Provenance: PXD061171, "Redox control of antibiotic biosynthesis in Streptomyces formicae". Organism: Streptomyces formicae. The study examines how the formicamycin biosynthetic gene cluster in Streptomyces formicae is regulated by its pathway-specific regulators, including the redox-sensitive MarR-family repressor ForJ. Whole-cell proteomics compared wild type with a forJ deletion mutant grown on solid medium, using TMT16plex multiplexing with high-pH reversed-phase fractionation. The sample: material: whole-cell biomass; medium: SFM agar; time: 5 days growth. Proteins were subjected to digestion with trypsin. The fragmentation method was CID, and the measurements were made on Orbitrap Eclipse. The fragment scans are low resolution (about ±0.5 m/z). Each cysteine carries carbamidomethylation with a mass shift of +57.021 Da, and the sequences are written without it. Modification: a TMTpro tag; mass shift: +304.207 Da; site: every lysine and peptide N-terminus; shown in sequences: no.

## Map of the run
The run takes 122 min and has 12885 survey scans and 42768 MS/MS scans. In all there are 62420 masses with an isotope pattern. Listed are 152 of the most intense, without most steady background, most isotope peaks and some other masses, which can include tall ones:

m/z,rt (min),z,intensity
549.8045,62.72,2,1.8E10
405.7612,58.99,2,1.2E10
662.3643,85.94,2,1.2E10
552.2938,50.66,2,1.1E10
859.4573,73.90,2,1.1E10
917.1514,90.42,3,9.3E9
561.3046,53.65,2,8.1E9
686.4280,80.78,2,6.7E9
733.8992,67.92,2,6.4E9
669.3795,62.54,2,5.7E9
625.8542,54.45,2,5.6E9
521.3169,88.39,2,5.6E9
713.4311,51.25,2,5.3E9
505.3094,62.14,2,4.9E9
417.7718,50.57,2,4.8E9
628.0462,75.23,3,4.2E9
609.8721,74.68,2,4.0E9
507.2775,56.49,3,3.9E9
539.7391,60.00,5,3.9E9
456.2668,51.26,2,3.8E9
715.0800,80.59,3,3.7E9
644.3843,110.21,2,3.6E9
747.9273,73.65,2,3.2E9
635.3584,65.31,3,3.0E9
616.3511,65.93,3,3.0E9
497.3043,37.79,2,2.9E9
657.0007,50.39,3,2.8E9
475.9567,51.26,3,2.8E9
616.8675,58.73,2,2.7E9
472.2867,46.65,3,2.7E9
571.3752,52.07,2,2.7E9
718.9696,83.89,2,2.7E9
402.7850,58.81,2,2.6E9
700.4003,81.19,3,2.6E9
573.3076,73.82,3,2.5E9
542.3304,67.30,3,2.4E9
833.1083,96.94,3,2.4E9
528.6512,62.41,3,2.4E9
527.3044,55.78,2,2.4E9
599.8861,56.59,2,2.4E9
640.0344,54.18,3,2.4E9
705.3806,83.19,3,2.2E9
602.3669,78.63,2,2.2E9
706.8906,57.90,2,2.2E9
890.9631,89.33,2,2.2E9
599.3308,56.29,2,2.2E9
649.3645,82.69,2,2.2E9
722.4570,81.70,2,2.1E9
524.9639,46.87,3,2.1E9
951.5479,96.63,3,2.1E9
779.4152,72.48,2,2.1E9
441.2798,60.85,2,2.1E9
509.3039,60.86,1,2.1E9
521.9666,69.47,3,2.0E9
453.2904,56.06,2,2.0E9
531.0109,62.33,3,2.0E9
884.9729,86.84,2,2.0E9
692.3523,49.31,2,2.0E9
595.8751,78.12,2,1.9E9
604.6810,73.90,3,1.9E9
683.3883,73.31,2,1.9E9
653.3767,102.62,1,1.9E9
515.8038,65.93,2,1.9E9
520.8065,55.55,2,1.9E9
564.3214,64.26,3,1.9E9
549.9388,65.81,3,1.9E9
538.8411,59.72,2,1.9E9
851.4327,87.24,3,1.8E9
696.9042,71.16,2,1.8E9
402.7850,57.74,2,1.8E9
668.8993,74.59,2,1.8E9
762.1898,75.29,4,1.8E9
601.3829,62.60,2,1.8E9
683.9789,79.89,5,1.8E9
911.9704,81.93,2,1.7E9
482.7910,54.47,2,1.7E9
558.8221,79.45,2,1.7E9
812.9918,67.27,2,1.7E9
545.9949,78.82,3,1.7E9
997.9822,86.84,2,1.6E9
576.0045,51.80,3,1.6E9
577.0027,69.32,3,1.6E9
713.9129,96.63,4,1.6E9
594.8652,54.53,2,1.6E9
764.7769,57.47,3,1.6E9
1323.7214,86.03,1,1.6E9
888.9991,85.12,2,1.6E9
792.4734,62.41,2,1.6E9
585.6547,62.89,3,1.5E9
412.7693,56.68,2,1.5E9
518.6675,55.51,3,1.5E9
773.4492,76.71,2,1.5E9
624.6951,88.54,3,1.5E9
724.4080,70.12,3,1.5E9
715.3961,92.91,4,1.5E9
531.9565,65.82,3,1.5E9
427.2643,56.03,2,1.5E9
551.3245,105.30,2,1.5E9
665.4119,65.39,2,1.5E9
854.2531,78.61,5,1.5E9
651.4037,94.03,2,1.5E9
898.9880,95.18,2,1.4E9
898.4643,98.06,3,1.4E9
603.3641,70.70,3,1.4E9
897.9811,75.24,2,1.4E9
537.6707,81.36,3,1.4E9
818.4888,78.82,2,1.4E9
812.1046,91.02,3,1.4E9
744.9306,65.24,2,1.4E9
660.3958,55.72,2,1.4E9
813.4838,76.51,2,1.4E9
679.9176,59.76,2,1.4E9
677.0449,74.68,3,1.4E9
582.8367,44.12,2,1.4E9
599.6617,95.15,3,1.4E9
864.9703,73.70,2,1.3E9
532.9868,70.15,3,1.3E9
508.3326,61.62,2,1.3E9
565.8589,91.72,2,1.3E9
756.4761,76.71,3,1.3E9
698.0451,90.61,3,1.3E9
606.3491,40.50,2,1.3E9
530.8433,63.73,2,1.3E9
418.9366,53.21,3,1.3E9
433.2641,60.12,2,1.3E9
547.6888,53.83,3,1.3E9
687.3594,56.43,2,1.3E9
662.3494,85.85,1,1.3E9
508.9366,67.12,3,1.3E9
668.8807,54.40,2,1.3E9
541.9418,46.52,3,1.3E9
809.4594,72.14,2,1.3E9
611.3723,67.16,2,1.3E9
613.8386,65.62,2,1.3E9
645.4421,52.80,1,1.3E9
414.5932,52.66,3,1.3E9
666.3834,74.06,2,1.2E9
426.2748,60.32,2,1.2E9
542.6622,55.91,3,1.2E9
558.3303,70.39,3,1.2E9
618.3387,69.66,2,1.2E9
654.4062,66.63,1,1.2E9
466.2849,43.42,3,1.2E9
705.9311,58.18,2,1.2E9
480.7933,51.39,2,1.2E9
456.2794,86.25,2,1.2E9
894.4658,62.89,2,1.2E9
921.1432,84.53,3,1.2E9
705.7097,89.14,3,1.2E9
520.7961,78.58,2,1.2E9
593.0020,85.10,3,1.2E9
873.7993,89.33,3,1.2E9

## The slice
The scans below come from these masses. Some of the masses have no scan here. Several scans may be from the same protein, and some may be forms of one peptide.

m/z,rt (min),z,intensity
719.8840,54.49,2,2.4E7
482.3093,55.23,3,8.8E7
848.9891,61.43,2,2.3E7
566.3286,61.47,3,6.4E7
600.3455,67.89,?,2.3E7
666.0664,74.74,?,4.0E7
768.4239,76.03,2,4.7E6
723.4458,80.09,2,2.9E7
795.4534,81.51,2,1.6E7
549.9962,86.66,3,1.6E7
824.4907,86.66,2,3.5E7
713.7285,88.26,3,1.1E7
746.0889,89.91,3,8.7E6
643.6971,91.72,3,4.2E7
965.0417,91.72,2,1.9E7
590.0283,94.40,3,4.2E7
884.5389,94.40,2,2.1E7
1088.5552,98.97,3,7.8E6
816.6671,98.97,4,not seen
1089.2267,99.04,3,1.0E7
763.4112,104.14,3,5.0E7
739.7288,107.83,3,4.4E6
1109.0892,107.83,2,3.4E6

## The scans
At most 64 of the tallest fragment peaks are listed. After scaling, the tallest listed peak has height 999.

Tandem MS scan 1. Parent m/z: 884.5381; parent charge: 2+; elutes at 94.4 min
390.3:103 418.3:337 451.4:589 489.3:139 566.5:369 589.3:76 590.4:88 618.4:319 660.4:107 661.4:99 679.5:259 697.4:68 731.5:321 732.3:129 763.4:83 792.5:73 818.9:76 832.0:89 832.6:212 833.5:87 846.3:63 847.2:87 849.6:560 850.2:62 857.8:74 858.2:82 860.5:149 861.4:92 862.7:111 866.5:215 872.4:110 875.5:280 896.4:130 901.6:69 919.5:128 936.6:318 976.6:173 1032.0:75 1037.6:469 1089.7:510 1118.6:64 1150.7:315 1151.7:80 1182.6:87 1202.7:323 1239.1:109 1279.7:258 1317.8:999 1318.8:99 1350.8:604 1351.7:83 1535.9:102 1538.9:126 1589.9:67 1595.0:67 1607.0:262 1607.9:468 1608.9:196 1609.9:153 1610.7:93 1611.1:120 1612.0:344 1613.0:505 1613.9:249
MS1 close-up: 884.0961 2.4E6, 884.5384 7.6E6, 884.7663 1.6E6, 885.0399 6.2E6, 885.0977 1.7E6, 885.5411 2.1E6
Assignment: IAELTSGLLDK
Est. probability: 99%
Fragment annotation: y1 at 451.4; y2 at 566.5; y3 at 679.5; y4 at 792.5; y5 at 849.6; y6 at 936.6; y7 at 1037.6; y8 at 1150.7; y9 at 1279.7; y10 at 1350.8; b1 at 418.3; b2 at 489.3; b3 at 618.4; b4 at 731.5; b5 at 832.6; b6 at 919.5; b7 at 976.6; b8 at 1089.7; b9 at 1202.7; b10 at 1317.8; b6-H2O at 901.6; a1 at 390.3; a3 at 590.4; precursor-H2O²⁺ at 875.5; b4 13C at 732.3; b5 13C at 833.5; y8 13C at 1151.7; b10 13C at 1318.8; y10 13C at 1351.7

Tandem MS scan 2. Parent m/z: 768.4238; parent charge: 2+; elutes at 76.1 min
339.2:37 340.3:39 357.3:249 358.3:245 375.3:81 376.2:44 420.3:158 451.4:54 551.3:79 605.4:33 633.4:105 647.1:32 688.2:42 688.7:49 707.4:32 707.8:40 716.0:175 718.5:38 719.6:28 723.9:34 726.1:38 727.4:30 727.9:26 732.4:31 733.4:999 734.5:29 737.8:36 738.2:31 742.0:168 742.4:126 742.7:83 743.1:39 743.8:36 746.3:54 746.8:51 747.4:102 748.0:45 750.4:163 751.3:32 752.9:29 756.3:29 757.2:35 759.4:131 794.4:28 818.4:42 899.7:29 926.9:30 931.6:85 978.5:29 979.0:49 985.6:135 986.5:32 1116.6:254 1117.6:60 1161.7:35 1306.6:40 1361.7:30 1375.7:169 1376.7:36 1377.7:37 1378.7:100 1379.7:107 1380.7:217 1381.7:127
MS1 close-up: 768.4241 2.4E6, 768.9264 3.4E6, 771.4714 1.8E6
Assignment: DMPGLITETVR
Est. probability: 98%
Fragment annotation: y3 at 375.3; y5 at 605.4; y6 at 718.5; y9 at 985.6; y10 at 1116.6; b1 at 420.3; b2 at 551.3; b5 at 818.4; b6 at 931.6; b8 at 1161.7; b10 at 1361.7; y3-H2O at 357.3; precursor-H2O²⁺ at 759.4; y9 13C at 986.5; y10 13C at 1117.6

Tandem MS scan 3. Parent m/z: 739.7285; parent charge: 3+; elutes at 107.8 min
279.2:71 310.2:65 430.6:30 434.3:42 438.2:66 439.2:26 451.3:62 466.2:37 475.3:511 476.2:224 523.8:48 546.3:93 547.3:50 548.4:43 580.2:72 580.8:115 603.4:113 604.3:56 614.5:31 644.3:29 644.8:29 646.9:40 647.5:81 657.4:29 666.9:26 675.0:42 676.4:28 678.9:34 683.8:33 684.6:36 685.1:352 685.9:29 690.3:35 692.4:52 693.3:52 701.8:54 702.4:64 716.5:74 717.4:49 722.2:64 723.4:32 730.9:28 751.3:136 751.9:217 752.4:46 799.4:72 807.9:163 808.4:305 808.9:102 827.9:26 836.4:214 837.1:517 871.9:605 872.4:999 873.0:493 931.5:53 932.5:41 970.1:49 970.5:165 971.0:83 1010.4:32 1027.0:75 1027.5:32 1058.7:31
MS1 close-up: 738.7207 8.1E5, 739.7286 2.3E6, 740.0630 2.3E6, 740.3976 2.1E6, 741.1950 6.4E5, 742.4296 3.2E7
Assignment: EGGSGPAADLQDVLGAPVLF
Est. probability: 90%
Fragment annotation: y2 at 279.2; y4 at 475.3; y5 at 546.3; y6 at 603.4; y7 at 716.5; y10 at 1058.7; b1 at 434.3; b5 at 692.4; b8 at 931.5; b12²⁺ at 701.8; b13²⁺ at 751.3; b14²⁺ at 808.4; b15²⁺ at 836.4; b16²⁺ at 872.4; b18²⁺ at 970.1; y4 13C at 476.2; y6 13C at 604.3

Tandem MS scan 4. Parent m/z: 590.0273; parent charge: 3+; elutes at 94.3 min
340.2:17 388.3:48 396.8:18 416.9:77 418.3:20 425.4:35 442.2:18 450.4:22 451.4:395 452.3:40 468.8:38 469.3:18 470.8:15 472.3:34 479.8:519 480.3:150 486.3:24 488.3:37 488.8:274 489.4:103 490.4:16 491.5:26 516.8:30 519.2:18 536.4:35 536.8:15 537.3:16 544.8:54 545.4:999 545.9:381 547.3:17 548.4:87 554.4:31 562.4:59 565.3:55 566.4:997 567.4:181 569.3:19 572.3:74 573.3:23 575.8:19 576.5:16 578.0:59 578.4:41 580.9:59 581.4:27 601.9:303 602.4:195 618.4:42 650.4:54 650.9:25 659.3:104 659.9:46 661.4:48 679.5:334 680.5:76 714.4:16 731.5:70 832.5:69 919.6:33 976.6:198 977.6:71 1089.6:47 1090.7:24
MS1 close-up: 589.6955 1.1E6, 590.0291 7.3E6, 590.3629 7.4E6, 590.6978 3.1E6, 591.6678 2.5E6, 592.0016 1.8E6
The same neutral mass as scan 1, at another charge and at about the same time. Recurring here: that scan's b4, b5, b6, b7, b8, y1, y2 and y3.
Assignment: IAELTSGLLDK
Est. probability: 99%
Fragment annotation: y1 at 451.4; y2 at 566.4; y3 at 679.5; y5²⁺ at 425.4; y6²⁺ at 468.8; b1 at 418.3; b2 at 489.4; b3 at 618.4; b4 at 731.5; b5 at 832.5; b6 at 919.6; b7 at 976.6; b7²⁺ at 488.8; b8 at 1089.6; b8²⁺ at 545.4; b9²⁺ at 601.9; b10²⁺ at 659.3; y2-H2O at 548.4; y3-H2O at 661.4; b7-H2O²⁺ at 479.8; b8-H2O²⁺ at 536.4; b10-H2O²⁺ at 650.4; y1 13C at 452.3; b2 13C at 490.4; y2 13C at 567.4; y3 13C at 680.5; b7 13C at 977.6; b8 13C at 1090.7

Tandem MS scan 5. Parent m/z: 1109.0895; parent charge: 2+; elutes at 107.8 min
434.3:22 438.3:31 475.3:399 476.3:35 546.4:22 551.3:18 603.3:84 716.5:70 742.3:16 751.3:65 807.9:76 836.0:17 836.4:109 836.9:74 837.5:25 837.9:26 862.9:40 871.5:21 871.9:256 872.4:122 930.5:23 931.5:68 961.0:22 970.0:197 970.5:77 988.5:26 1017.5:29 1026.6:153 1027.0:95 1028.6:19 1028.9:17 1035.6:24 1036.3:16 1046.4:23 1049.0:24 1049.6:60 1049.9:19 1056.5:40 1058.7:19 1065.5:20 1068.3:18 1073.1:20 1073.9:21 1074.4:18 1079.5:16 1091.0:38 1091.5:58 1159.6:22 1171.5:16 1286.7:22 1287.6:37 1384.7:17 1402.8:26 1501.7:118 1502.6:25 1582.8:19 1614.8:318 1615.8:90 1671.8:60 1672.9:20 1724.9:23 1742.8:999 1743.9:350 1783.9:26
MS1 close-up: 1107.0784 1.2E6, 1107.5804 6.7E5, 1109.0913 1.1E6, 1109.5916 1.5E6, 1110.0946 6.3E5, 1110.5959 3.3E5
Same neutral mass as scan 3, in a different charge state and at about the same time. Shared peaks include scan 3's b1, b8, y4, y5, y6 and y7.
Assignment: EGGSGPAADLQDVLGAPVLF
Est. probability: 99%
Fragment annotation: y4 at 475.3; y5 at 546.4; y6 at 603.3; y7 at 716.5; y9 at 930.5; y12 at 1286.7; y19 at 1783.9; b1 at 434.3; b8 at 931.5; b9 at 1046.4; b10 at 1159.6; b11 at 1287.6; b12 at 1402.8; b13 at 1501.7; b14 at 1614.8; b15 at 1671.8; b16 at 1742.8; b12-H2O at 1384.7; b16-H2O at 1724.9; y4 13C at 476.3; b13 13C at 1502.6; b14 13C at 1615.8; b15 13C at 1672.9; b16 13C at 1743.9

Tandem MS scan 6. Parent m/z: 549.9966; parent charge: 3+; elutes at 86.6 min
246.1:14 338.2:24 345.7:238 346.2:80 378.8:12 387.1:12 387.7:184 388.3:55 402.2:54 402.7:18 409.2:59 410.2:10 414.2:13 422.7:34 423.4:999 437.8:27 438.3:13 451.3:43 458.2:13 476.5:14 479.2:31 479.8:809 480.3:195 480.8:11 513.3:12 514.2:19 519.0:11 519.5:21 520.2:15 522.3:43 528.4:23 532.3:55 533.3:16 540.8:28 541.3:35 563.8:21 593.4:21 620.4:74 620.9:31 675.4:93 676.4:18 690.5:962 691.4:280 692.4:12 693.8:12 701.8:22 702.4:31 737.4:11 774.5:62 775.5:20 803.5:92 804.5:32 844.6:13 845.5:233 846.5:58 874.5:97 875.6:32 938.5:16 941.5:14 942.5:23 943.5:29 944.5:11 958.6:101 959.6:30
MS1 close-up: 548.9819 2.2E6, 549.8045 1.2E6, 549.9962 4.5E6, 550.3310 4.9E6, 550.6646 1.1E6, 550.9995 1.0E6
Assignment: LEAGVALPALYAR
Est. probability: 99%
Fragment annotation: y3 at 409.2; y4 at 522.3; y5 at 593.4; y6 at 690.5; y6²⁺ at 345.7; y7 at 803.5; y7²⁺ at 402.2; y8 at 874.5; y8²⁺ at 437.8; b4 at 675.4; b5 at 774.5; b5²⁺ at 387.7; b6 at 845.5; b6²⁺ at 423.4; b7 at 958.6; b7²⁺ at 479.8; b8²⁺ at 528.4; b10²⁺ at 620.4; y3 13C at 410.2; b4 13C at 676.4; y6 13C at 691.4; b5 13C at 775.5; y7 13C at 804.5; b6 13C at 846.5; y8 13C at 875.6; b7 13C at 959.6

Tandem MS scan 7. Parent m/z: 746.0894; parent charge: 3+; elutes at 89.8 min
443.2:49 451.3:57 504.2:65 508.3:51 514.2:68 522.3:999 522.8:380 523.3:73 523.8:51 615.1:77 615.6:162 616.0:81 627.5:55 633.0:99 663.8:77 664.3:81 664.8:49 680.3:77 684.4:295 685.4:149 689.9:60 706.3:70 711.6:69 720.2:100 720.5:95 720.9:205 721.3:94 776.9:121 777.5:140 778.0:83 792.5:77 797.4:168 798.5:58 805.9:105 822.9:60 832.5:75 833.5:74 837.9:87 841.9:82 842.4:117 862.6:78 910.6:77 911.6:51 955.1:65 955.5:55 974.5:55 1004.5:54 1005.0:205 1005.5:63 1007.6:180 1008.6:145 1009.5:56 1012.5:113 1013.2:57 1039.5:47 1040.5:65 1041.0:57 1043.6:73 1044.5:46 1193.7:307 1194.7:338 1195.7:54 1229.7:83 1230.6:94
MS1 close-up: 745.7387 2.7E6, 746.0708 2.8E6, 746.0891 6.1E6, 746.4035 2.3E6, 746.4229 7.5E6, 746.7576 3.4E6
Assignment: RGEIPADWPLIGLANPGR
Est. probability: 90%
Fragment annotation: y4 at 443.2; y5 at 514.2; y6 at 627.5; y7 at 684.4; y8 at 797.4; y10 at 1007.6; y11 at 1193.7; b7 at 1043.6; b7²⁺ at 522.3; b8 at 1229.7; b8²⁺ at 615.6; b9²⁺ at 664.3; b10²⁺ at 720.9; b11²⁺ at 776.9; b12²⁺ at 805.9; y7 13C at 685.4; y8 13C at 798.5; y10 13C at 1008.6; b7 13C at 1044.5

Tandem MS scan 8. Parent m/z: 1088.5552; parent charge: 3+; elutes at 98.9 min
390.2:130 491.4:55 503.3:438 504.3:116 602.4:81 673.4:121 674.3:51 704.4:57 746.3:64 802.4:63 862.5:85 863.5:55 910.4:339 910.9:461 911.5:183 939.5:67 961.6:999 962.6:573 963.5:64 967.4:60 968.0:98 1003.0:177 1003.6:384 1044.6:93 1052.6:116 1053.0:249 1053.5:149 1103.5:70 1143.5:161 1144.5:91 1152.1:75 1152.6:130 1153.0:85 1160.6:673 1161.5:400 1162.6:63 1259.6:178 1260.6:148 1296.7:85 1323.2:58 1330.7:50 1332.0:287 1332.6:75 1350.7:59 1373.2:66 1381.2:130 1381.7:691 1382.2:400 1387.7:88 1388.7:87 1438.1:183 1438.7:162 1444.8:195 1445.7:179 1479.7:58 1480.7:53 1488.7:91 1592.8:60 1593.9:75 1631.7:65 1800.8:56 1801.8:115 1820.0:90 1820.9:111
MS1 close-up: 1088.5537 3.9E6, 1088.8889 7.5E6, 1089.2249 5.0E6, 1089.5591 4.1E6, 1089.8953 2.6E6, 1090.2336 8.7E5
Assignment: WGGVSAVPYEELNLGGAVGDDAEAVLTNR
Est. probability: 99%
Fragment annotation: y3 at 390.2; y4 at 503.3; y5 at 602.4; y6 at 673.4; y7 at 802.4; y11 at 1160.6; y12 at 1259.6; y13 at 1330.7; y14 at 1387.7; y15 at 1444.8; y22²⁺ at 1152.1; b1 at 491.4; b4 at 704.4; b6 at 862.5; b7 at 961.6; b10 at 1350.7; b11 at 1479.7; b12 at 1592.8; b14 at 1820.0; b14²⁺ at 910.9; b16²⁺ at 967.4; b17²⁺ at 1003.0; b18²⁺ at 1053.0; b24²⁺ at 1332.0; b25²⁺ at 1381.7; b26²⁺ at 1438.1; b27²⁺ at 1488.7; y11-NH3 at 1143.5; y4 13C at 504.3; y6 13C at 674.3; b6 13C at 863.5; b7 13C at 962.6; y11-NH3 13C at 1144.5; y11 13C at 1161.5; y12 13C at 1260.6; y14 13C at 1388.7; y15 13C at 1445.7; b11 13C at 1480.7; b14 13C at 1820.9

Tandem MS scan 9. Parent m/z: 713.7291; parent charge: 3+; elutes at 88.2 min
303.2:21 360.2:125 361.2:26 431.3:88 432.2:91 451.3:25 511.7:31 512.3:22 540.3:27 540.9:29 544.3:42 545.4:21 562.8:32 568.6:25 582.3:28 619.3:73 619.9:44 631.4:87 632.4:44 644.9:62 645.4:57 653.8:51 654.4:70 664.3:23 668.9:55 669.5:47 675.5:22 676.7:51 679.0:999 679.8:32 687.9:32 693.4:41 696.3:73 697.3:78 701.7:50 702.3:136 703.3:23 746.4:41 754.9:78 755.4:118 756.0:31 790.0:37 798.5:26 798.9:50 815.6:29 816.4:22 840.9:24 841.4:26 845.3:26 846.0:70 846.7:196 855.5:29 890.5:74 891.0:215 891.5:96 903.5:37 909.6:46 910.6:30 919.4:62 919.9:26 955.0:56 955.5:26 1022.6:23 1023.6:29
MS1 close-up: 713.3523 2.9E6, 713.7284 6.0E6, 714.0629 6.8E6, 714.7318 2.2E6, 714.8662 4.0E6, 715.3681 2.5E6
Assignment: ELGAAYLGGTSLASLAGAGR
Est. probability: 99%
Fragment annotation: y3 at 303.2; y4 at 360.2; y5 at 431.3; y6 at 544.3; y7 at 631.4; y8 at 702.3; y9 at 815.6; b4 at 675.5; b6 at 909.6; b7 at 1022.6; b6-H2O at 891.5; y4 13C at 361.2; y7 13C at 632.4; y8 13C at 703.3; b6 13C at 910.6

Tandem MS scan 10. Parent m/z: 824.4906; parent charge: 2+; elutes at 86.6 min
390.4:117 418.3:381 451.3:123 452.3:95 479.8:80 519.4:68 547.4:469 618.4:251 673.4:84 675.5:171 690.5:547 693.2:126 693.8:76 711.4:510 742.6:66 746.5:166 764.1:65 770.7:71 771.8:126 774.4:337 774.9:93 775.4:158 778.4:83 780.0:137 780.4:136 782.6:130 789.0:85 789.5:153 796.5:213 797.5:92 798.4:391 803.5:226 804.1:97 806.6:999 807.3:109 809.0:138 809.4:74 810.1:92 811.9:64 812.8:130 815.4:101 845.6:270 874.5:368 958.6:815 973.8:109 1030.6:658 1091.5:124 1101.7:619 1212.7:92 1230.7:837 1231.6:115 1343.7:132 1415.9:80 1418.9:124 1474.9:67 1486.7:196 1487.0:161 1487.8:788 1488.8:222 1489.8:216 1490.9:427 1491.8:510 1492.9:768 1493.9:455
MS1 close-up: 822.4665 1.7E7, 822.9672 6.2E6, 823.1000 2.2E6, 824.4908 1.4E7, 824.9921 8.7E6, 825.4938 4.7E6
The same neutral mass as scan 6, in a different charge state and at about the same time. Recurring here: scan 6's b4, b5, b6, b7, y6, y7 and y8.
Assignment: LEAGVALPALYAR
Est. probability: 99%
Fragment annotation: y6 at 690.5; y7 at 803.5; y8 at 874.5; y10 at 1030.6; y11 at 1101.7; y12 at 1230.7; b1 at 418.3; b2 at 547.4; b3 at 618.4; b4 at 675.5; b5 at 774.4; b6 at 845.6; b7 at 958.6; y6-NH3 at 673.4; y12-H2O at 1212.7; a1 at 390.4; a2 at 519.4; a5 at 746.5; precursor-H2O²⁺ at 815.4; y12 13C at 1231.6

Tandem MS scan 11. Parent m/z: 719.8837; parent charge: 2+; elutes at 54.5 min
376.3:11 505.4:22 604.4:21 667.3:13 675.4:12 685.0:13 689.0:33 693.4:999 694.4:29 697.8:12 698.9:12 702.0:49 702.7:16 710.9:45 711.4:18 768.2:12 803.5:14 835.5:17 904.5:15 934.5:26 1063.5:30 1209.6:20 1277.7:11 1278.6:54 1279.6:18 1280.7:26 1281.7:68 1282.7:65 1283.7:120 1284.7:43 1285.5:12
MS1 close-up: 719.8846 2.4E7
Assignment: AEVAQTWSSR
Est. probability: 90%
Fragment annotation: y8 at 934.5; y9 at 1063.5; b1 at 376.3; b2 at 505.4; b3 at 604.4; b4 at 675.4; b5 at 803.5; precursor-H2O²⁺ at 710.9

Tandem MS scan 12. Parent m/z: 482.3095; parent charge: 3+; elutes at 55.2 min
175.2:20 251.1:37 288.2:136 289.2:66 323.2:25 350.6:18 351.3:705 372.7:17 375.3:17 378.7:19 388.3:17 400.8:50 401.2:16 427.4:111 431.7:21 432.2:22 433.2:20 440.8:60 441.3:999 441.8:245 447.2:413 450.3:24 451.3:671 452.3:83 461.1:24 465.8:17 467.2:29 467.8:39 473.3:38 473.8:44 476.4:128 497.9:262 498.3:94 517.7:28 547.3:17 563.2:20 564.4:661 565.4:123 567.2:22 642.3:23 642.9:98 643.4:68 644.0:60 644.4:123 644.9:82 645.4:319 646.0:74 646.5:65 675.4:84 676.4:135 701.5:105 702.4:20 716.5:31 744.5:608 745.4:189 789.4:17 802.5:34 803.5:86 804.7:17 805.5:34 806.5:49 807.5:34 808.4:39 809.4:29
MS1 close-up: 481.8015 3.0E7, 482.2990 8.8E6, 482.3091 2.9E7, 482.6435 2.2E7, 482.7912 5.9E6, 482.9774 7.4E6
Assignment: TAPAVHLK
Est. probability: 95%
Fragment annotation: y1 at 451.3; y2 at 564.4; y3 at 701.5; y3²⁺ at 351.3; y4²⁺ at 400.8; b4 at 645.4; b5 at 744.5; b6²⁺ at 441.3; b7²⁺ at 497.9; y1 13C at 452.3; y2 13C at 565.4; y3 13C at 702.4; b5 13C at 745.4

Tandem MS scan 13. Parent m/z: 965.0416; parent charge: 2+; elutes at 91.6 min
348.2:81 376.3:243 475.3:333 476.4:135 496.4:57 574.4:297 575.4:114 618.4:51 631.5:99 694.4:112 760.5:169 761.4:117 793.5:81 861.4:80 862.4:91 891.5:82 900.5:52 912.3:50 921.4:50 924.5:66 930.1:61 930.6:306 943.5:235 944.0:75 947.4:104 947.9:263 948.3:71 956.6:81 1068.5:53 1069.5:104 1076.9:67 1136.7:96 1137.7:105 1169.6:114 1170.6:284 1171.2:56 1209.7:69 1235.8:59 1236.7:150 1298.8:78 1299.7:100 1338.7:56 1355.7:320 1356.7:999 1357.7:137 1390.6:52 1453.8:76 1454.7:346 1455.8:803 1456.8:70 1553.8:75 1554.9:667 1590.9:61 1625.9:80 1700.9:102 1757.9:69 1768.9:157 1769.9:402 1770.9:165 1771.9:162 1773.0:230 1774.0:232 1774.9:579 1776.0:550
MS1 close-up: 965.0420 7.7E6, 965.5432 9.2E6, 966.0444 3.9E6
Assignment: AVVGETFQVTATVFR
Est. probability: 99%
Fragment annotation: y6 at 694.4; y7 at 793.5; y8 at 921.4; y9 at 1068.5; y10 at 1169.6; y11 at 1298.8; y12 at 1355.7; y13 at 1454.7; y14 at 1553.8; b1 at 376.3; b2 at 475.3; b3 at 574.4; b4 at 631.5; b5 at 760.5; b6 at 861.4; b8 at 1136.7; b9 at 1235.8; y12-NH3 at 1338.7; b11-NH3 at 1390.6; b13-NH3 at 1590.9; a1 at 348.2; b2 13C at 476.4; b3 13C at 575.4

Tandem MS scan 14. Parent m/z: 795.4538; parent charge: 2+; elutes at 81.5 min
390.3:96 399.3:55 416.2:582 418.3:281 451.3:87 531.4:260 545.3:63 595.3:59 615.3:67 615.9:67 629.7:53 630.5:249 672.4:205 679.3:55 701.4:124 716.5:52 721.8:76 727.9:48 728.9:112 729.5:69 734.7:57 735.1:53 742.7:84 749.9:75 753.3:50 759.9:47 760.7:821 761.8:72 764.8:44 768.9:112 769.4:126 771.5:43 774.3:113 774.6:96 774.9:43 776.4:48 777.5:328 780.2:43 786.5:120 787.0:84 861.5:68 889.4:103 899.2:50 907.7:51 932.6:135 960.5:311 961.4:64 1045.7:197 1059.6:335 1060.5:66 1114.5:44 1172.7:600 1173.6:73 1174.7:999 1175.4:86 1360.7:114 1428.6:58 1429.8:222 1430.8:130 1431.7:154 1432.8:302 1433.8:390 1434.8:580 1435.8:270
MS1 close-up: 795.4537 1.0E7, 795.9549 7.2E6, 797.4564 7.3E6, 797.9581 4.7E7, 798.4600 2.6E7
Assignment: LLVACALEPGSR
Est. probability: 99%
Fragment annotation: y4 at 416.2; y5 at 545.3; y7 at 729.5; y8 at 889.4; y9 at 960.5; y10 at 1059.6; y11 at 1172.7; b1 at 418.3; b2 at 531.4; b3 at 630.5; b4 at 701.4; b5 at 861.5; b6 at 932.6; b7 at 1045.7; b8 at 1174.7; y4-NH3 at 399.3; a1 at 390.3; precursor-H2O²⁺ at 786.5; y9 13C at 961.4; y10 13C at 1060.5; y11 13C at 1173.6

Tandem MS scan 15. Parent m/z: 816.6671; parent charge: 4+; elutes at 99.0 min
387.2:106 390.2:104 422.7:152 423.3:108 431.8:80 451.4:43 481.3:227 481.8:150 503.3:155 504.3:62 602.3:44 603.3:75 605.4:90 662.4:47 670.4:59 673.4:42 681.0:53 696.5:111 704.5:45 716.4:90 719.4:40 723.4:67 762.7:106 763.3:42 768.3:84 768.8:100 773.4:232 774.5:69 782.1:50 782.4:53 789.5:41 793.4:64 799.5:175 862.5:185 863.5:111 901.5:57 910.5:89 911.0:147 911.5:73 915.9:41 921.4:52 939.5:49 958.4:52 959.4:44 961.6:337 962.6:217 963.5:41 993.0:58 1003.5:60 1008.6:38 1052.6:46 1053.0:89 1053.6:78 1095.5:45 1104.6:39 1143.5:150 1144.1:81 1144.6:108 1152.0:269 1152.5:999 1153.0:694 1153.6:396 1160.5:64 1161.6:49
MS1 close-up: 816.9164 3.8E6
The same neutral mass as scan 8, at another charge and at about the same time. Shared peaks include that scan's b14²⁺, b18²⁺, y3, y4, y5, y6, y11 and y22²⁺.
Assignment: WGGVSAVPYEELNLGGAVGDDAEAVLTNR
Est. probability: 90%
Fragment annotation: y3 at 390.2; y4 at 503.3; y5 at 602.3; y6 at 673.4; y11 at 1160.5; y22²⁺ at 1152.5; b3 at 605.4; b4 at 704.5; b6 at 862.5; b7 at 961.6; b7²⁺ at 481.3; b14²⁺ at 911.0; b18²⁺ at 1053.0; b5-H2O at 773.4; y4 13C at 504.3; b5-H2O 13C at 774.5; b6 13C at 863.5; b7 13C at 962.6; y11 13C at 1161.6

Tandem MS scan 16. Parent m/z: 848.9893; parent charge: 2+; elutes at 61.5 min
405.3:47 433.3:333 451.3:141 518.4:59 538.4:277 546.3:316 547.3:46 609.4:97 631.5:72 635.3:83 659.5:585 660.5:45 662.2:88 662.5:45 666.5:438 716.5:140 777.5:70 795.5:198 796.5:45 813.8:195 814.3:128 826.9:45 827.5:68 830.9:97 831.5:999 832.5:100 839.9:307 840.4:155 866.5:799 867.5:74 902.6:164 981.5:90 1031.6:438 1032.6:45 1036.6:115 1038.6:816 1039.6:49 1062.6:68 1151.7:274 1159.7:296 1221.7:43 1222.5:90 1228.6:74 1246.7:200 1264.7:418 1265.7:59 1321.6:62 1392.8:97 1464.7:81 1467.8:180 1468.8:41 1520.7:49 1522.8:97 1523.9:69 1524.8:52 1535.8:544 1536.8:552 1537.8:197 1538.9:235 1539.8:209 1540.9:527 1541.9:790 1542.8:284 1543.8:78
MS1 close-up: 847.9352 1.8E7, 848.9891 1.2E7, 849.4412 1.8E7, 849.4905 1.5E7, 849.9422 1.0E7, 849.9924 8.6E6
Assignment: QLIGDAEGASK
Est. probability: 99%
Fragment annotation: y1 at 451.3; y2 at 538.4; y3 at 609.4; y4 at 666.5; y5 at 795.5; y6 at 866.5; y7 at 981.5; y8 at 1038.6; y9 at 1151.7; y10 at 1264.7; b1 at 433.3; b2 at 546.3; b3 at 659.5; b4 at 716.5; b5 at 831.5; b6 at 902.6; b7 at 1031.6; b9 at 1159.7; b10 at 1246.7; y5-H2O at 777.5; b10-H2O at 1228.6; a1 at 405.3; a2 at 518.4; a3 at 631.5; precursor-H2O²⁺ at 839.9; b2 13C at 547.3; b3 13C at 660.5; y5 13C at 796.5; b5 13C at 832.5; y6 13C at 867.5; b7 13C at 1032.6; y8 13C at 1039.6; y10 13C at 1265.7

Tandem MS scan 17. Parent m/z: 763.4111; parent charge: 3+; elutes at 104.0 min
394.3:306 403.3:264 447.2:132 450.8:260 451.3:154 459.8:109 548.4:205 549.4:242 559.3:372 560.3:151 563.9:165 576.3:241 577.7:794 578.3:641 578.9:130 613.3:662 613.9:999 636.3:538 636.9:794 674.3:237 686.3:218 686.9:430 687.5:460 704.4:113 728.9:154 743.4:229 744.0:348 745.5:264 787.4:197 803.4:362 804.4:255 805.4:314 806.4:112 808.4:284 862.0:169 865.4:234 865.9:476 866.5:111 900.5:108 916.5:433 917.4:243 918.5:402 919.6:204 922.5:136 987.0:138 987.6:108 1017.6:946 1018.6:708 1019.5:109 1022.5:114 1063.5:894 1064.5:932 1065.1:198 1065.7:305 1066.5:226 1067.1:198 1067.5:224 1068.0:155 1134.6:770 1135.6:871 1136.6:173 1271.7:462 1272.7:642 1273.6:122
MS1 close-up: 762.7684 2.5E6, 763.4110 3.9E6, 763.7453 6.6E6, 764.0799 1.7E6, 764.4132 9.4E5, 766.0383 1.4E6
Assignment: AAEQTLVHAFLEDIEAAR
Est. probability: 99%
Fragment annotation: y5 at 559.3; y6 at 674.3; y7 at 803.4; y8 at 916.5; y9 at 1063.5; y10 at 1134.6; y11 at 1271.7; y11²⁺ at 636.3; b2 at 447.2; b3 at 576.3; b4 at 704.4; b5 at 805.4; b6 at 918.5; b7 at 1017.6; b8²⁺ at 577.7; b9²⁺ at 613.3; b10²⁺ at 686.9; b11²⁺ at 743.4; b12²⁺ at 808.4; b13²⁺ at 865.9; b14²⁺ at 922.5; b15²⁺ at 987.0; b16²⁺ at 1022.5; b5-H2O at 787.4; b6-H2O at 900.5; a3 at 548.4; b4-H2O or y12²⁺ at 686.3; y5 13C at 560.3; b5 13C at 806.4; y8 13C at 917.4; b6 13C at 919.6; b7 13C at 1018.6

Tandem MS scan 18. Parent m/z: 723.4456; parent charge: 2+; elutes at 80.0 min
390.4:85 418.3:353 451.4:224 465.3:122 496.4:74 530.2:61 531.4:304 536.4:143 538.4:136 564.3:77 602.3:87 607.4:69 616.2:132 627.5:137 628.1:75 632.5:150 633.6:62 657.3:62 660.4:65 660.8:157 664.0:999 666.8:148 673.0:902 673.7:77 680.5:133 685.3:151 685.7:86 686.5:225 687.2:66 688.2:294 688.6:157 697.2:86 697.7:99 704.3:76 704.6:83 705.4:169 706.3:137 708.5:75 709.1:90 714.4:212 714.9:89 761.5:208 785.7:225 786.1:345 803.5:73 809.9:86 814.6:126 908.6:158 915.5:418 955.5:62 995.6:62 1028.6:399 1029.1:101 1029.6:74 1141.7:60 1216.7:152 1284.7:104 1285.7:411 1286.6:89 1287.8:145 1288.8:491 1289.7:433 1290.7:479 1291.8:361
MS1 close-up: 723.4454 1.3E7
Assignment: LITEFSK
Est. probability: 99%
Fragment annotation: y1 at 451.4; y2 at 538.4; y3 at 685.3; y4 at 814.6; y5 at 915.5; y6 at 1028.6; b1 at 418.3; b2 at 531.4; b3 at 632.5; b4 at 761.5; b5 at 908.6; b6 at 995.6; a1 at 390.4; precursor-H2O²⁺ at 714.4; b3 13C at 633.6

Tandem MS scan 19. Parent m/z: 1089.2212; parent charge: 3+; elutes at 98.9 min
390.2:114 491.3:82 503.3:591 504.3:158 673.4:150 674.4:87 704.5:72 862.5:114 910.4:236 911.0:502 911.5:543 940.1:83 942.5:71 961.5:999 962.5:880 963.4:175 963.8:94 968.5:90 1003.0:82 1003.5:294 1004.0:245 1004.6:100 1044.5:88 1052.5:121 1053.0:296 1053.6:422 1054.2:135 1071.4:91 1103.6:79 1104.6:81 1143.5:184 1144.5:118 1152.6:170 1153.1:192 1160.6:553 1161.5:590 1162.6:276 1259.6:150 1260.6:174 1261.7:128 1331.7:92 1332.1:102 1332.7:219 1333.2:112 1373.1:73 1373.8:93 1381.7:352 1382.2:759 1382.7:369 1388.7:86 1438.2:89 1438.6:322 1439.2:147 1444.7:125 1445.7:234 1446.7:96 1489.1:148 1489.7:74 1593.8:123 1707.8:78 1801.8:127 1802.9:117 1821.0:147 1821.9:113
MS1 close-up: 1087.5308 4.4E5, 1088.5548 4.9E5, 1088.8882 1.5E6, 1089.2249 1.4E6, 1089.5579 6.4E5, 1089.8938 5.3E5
Assignment: WGGVSAVPYEELN[Deamidated]LGGAVGDDAEAVLTNR selected as M+1
Est. probability: 85%
Fragment annotation: y3 at 390.2; y4 at 503.3; y6 at 673.4; y10 at 1103.6; y11 at 1160.6; y12 at 1259.6; y15 at 1444.7; y22²⁺ at 1152.6; b1 at 491.3; b4 at 704.5; b6 at 862.5; b7 at 961.5; b13 at 1707.8; b14 at 1821.0; b14²⁺ at 911.0; b16²⁺ at 968.5; b17²⁺ at 1003.5; b18²⁺ at 1053.0; b24²⁺ at 1332.1; b25²⁺ at 1381.7; b26²⁺ at 1438.6; b27²⁺ at 1489.1; y4 13C at 504.3; b14 13C at 1821.9

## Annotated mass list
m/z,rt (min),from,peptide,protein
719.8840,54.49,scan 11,AEVAQTWSSR,Uncharacterized protein (A0A291QHV7)
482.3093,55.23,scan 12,TAPAVHLK,Acetylornithine deacetylase/Succinyl-diaminopimelate desuccinylase-related deacylase (A0A291QFT8)
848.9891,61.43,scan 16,QLIGDAEGASK,argJ
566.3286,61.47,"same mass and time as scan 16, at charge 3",QLIGDAEGASK,argJ
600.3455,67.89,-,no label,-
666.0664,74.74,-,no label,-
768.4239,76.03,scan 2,DMPGLITETVR,glgE
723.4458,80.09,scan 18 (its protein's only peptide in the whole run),LITEFSK,"DNA-binding response regulator, LuxR family (A0A291QBV3) (rests on one peptide)"
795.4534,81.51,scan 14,LLVACALEPGSR,Uncharacterized protein (A0A291QHV7)
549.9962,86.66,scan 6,LEAGVALPALYAR,Putative cytochrome P450 hydroxylase (A0A291QAY8)
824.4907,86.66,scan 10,LEAGVALPALYAR,Putative cytochrome P450 hydroxylase (A0A291QAY8)
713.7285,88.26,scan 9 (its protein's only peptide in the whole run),ELGAAYLGGTSLASLAGAGR,Enhanced intracellular survival protein (A0A291Q828) (rests on one peptide)
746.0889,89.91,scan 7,RGEIPADWPLIGLANPGR,Putative cytochrome P450 hydroxylase (A0A291QAY8)
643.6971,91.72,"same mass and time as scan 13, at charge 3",AVVGETFQVTATVFR,glgE
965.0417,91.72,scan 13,AVVGETFQVTATVFR,glgE
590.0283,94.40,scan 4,IAELTSGLLDK,Putative cytochrome P450 hydroxylase (A0A291QAY8)
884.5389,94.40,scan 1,IAELTSGLLDK,Putative cytochrome P450 hydroxylase (A0A291QAY8)
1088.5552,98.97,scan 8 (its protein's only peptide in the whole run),WGGVSAVPYEELNLGGAVGDDAEAVLTNR,Purine nucleoside phosphorylase (A0A291Q5T4) (rests on one peptide)
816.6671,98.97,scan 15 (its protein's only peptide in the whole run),WGGVSAVPYEELNLGGAVGDDAEAVLTNR,Purine nucleoside phosphorylase (A0A291Q5T4) (rests on one peptide)
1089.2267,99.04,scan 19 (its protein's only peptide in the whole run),WGGVSAVPYEELN[Deamidated]LGGAVGDDAEAVLTNR selected as M+1,Purine nucleoside phosphorylase (A0A291Q5T4) (rests on one peptide)
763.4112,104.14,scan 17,AAEQTLVHAFLEDIEAAR,Uncharacterized protein (A0A291QHV7)
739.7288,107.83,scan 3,EGGSGPAADLQDVLGAPVLF,Acetylornithine deacetylase/Succinyl-diaminopimelate desuccinylase-related deacylase (A0A291QFT8)
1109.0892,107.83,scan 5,EGGSGPAADLQDVLGAPVLF,Acetylornithine deacetylase/Succinyl-diaminopimelate desuccinylase-related deacylase (A0A291QFT8)

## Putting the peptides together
- Scans 1, 4, 6, 7 and 10: 3 peptides of Putative cytochrome P450 hydroxylase (KY5_3596, A0A291QAY8). These scans cover residues 67-84, 117-127 and 357-369 of its 405 residues.
- Scans 2 and 13: 2 peptides of Alpha-1,4-glucan:maltose-1-phosphate maltosyltransferase (glgE, A0A291QGE6). These scans cover residues 29-43 and 362-372 of its 687 residues.
- Scans 3, 5 and 12: 2 peptides of Acetylornithine deacetylase/Succinyl-diaminopimelate desuccinylase-related deacylase (KY5_5305, A0A291QFT8). These scans cover residues 154-161 and 411-430 of its 474 residues.
- Scans 11, 14 and 17: 3 peptides of Uncharacterized protein (KY5_6372, A0A291QHV7). These scans cover residues 133-154 and 245-262 of its 693 residues.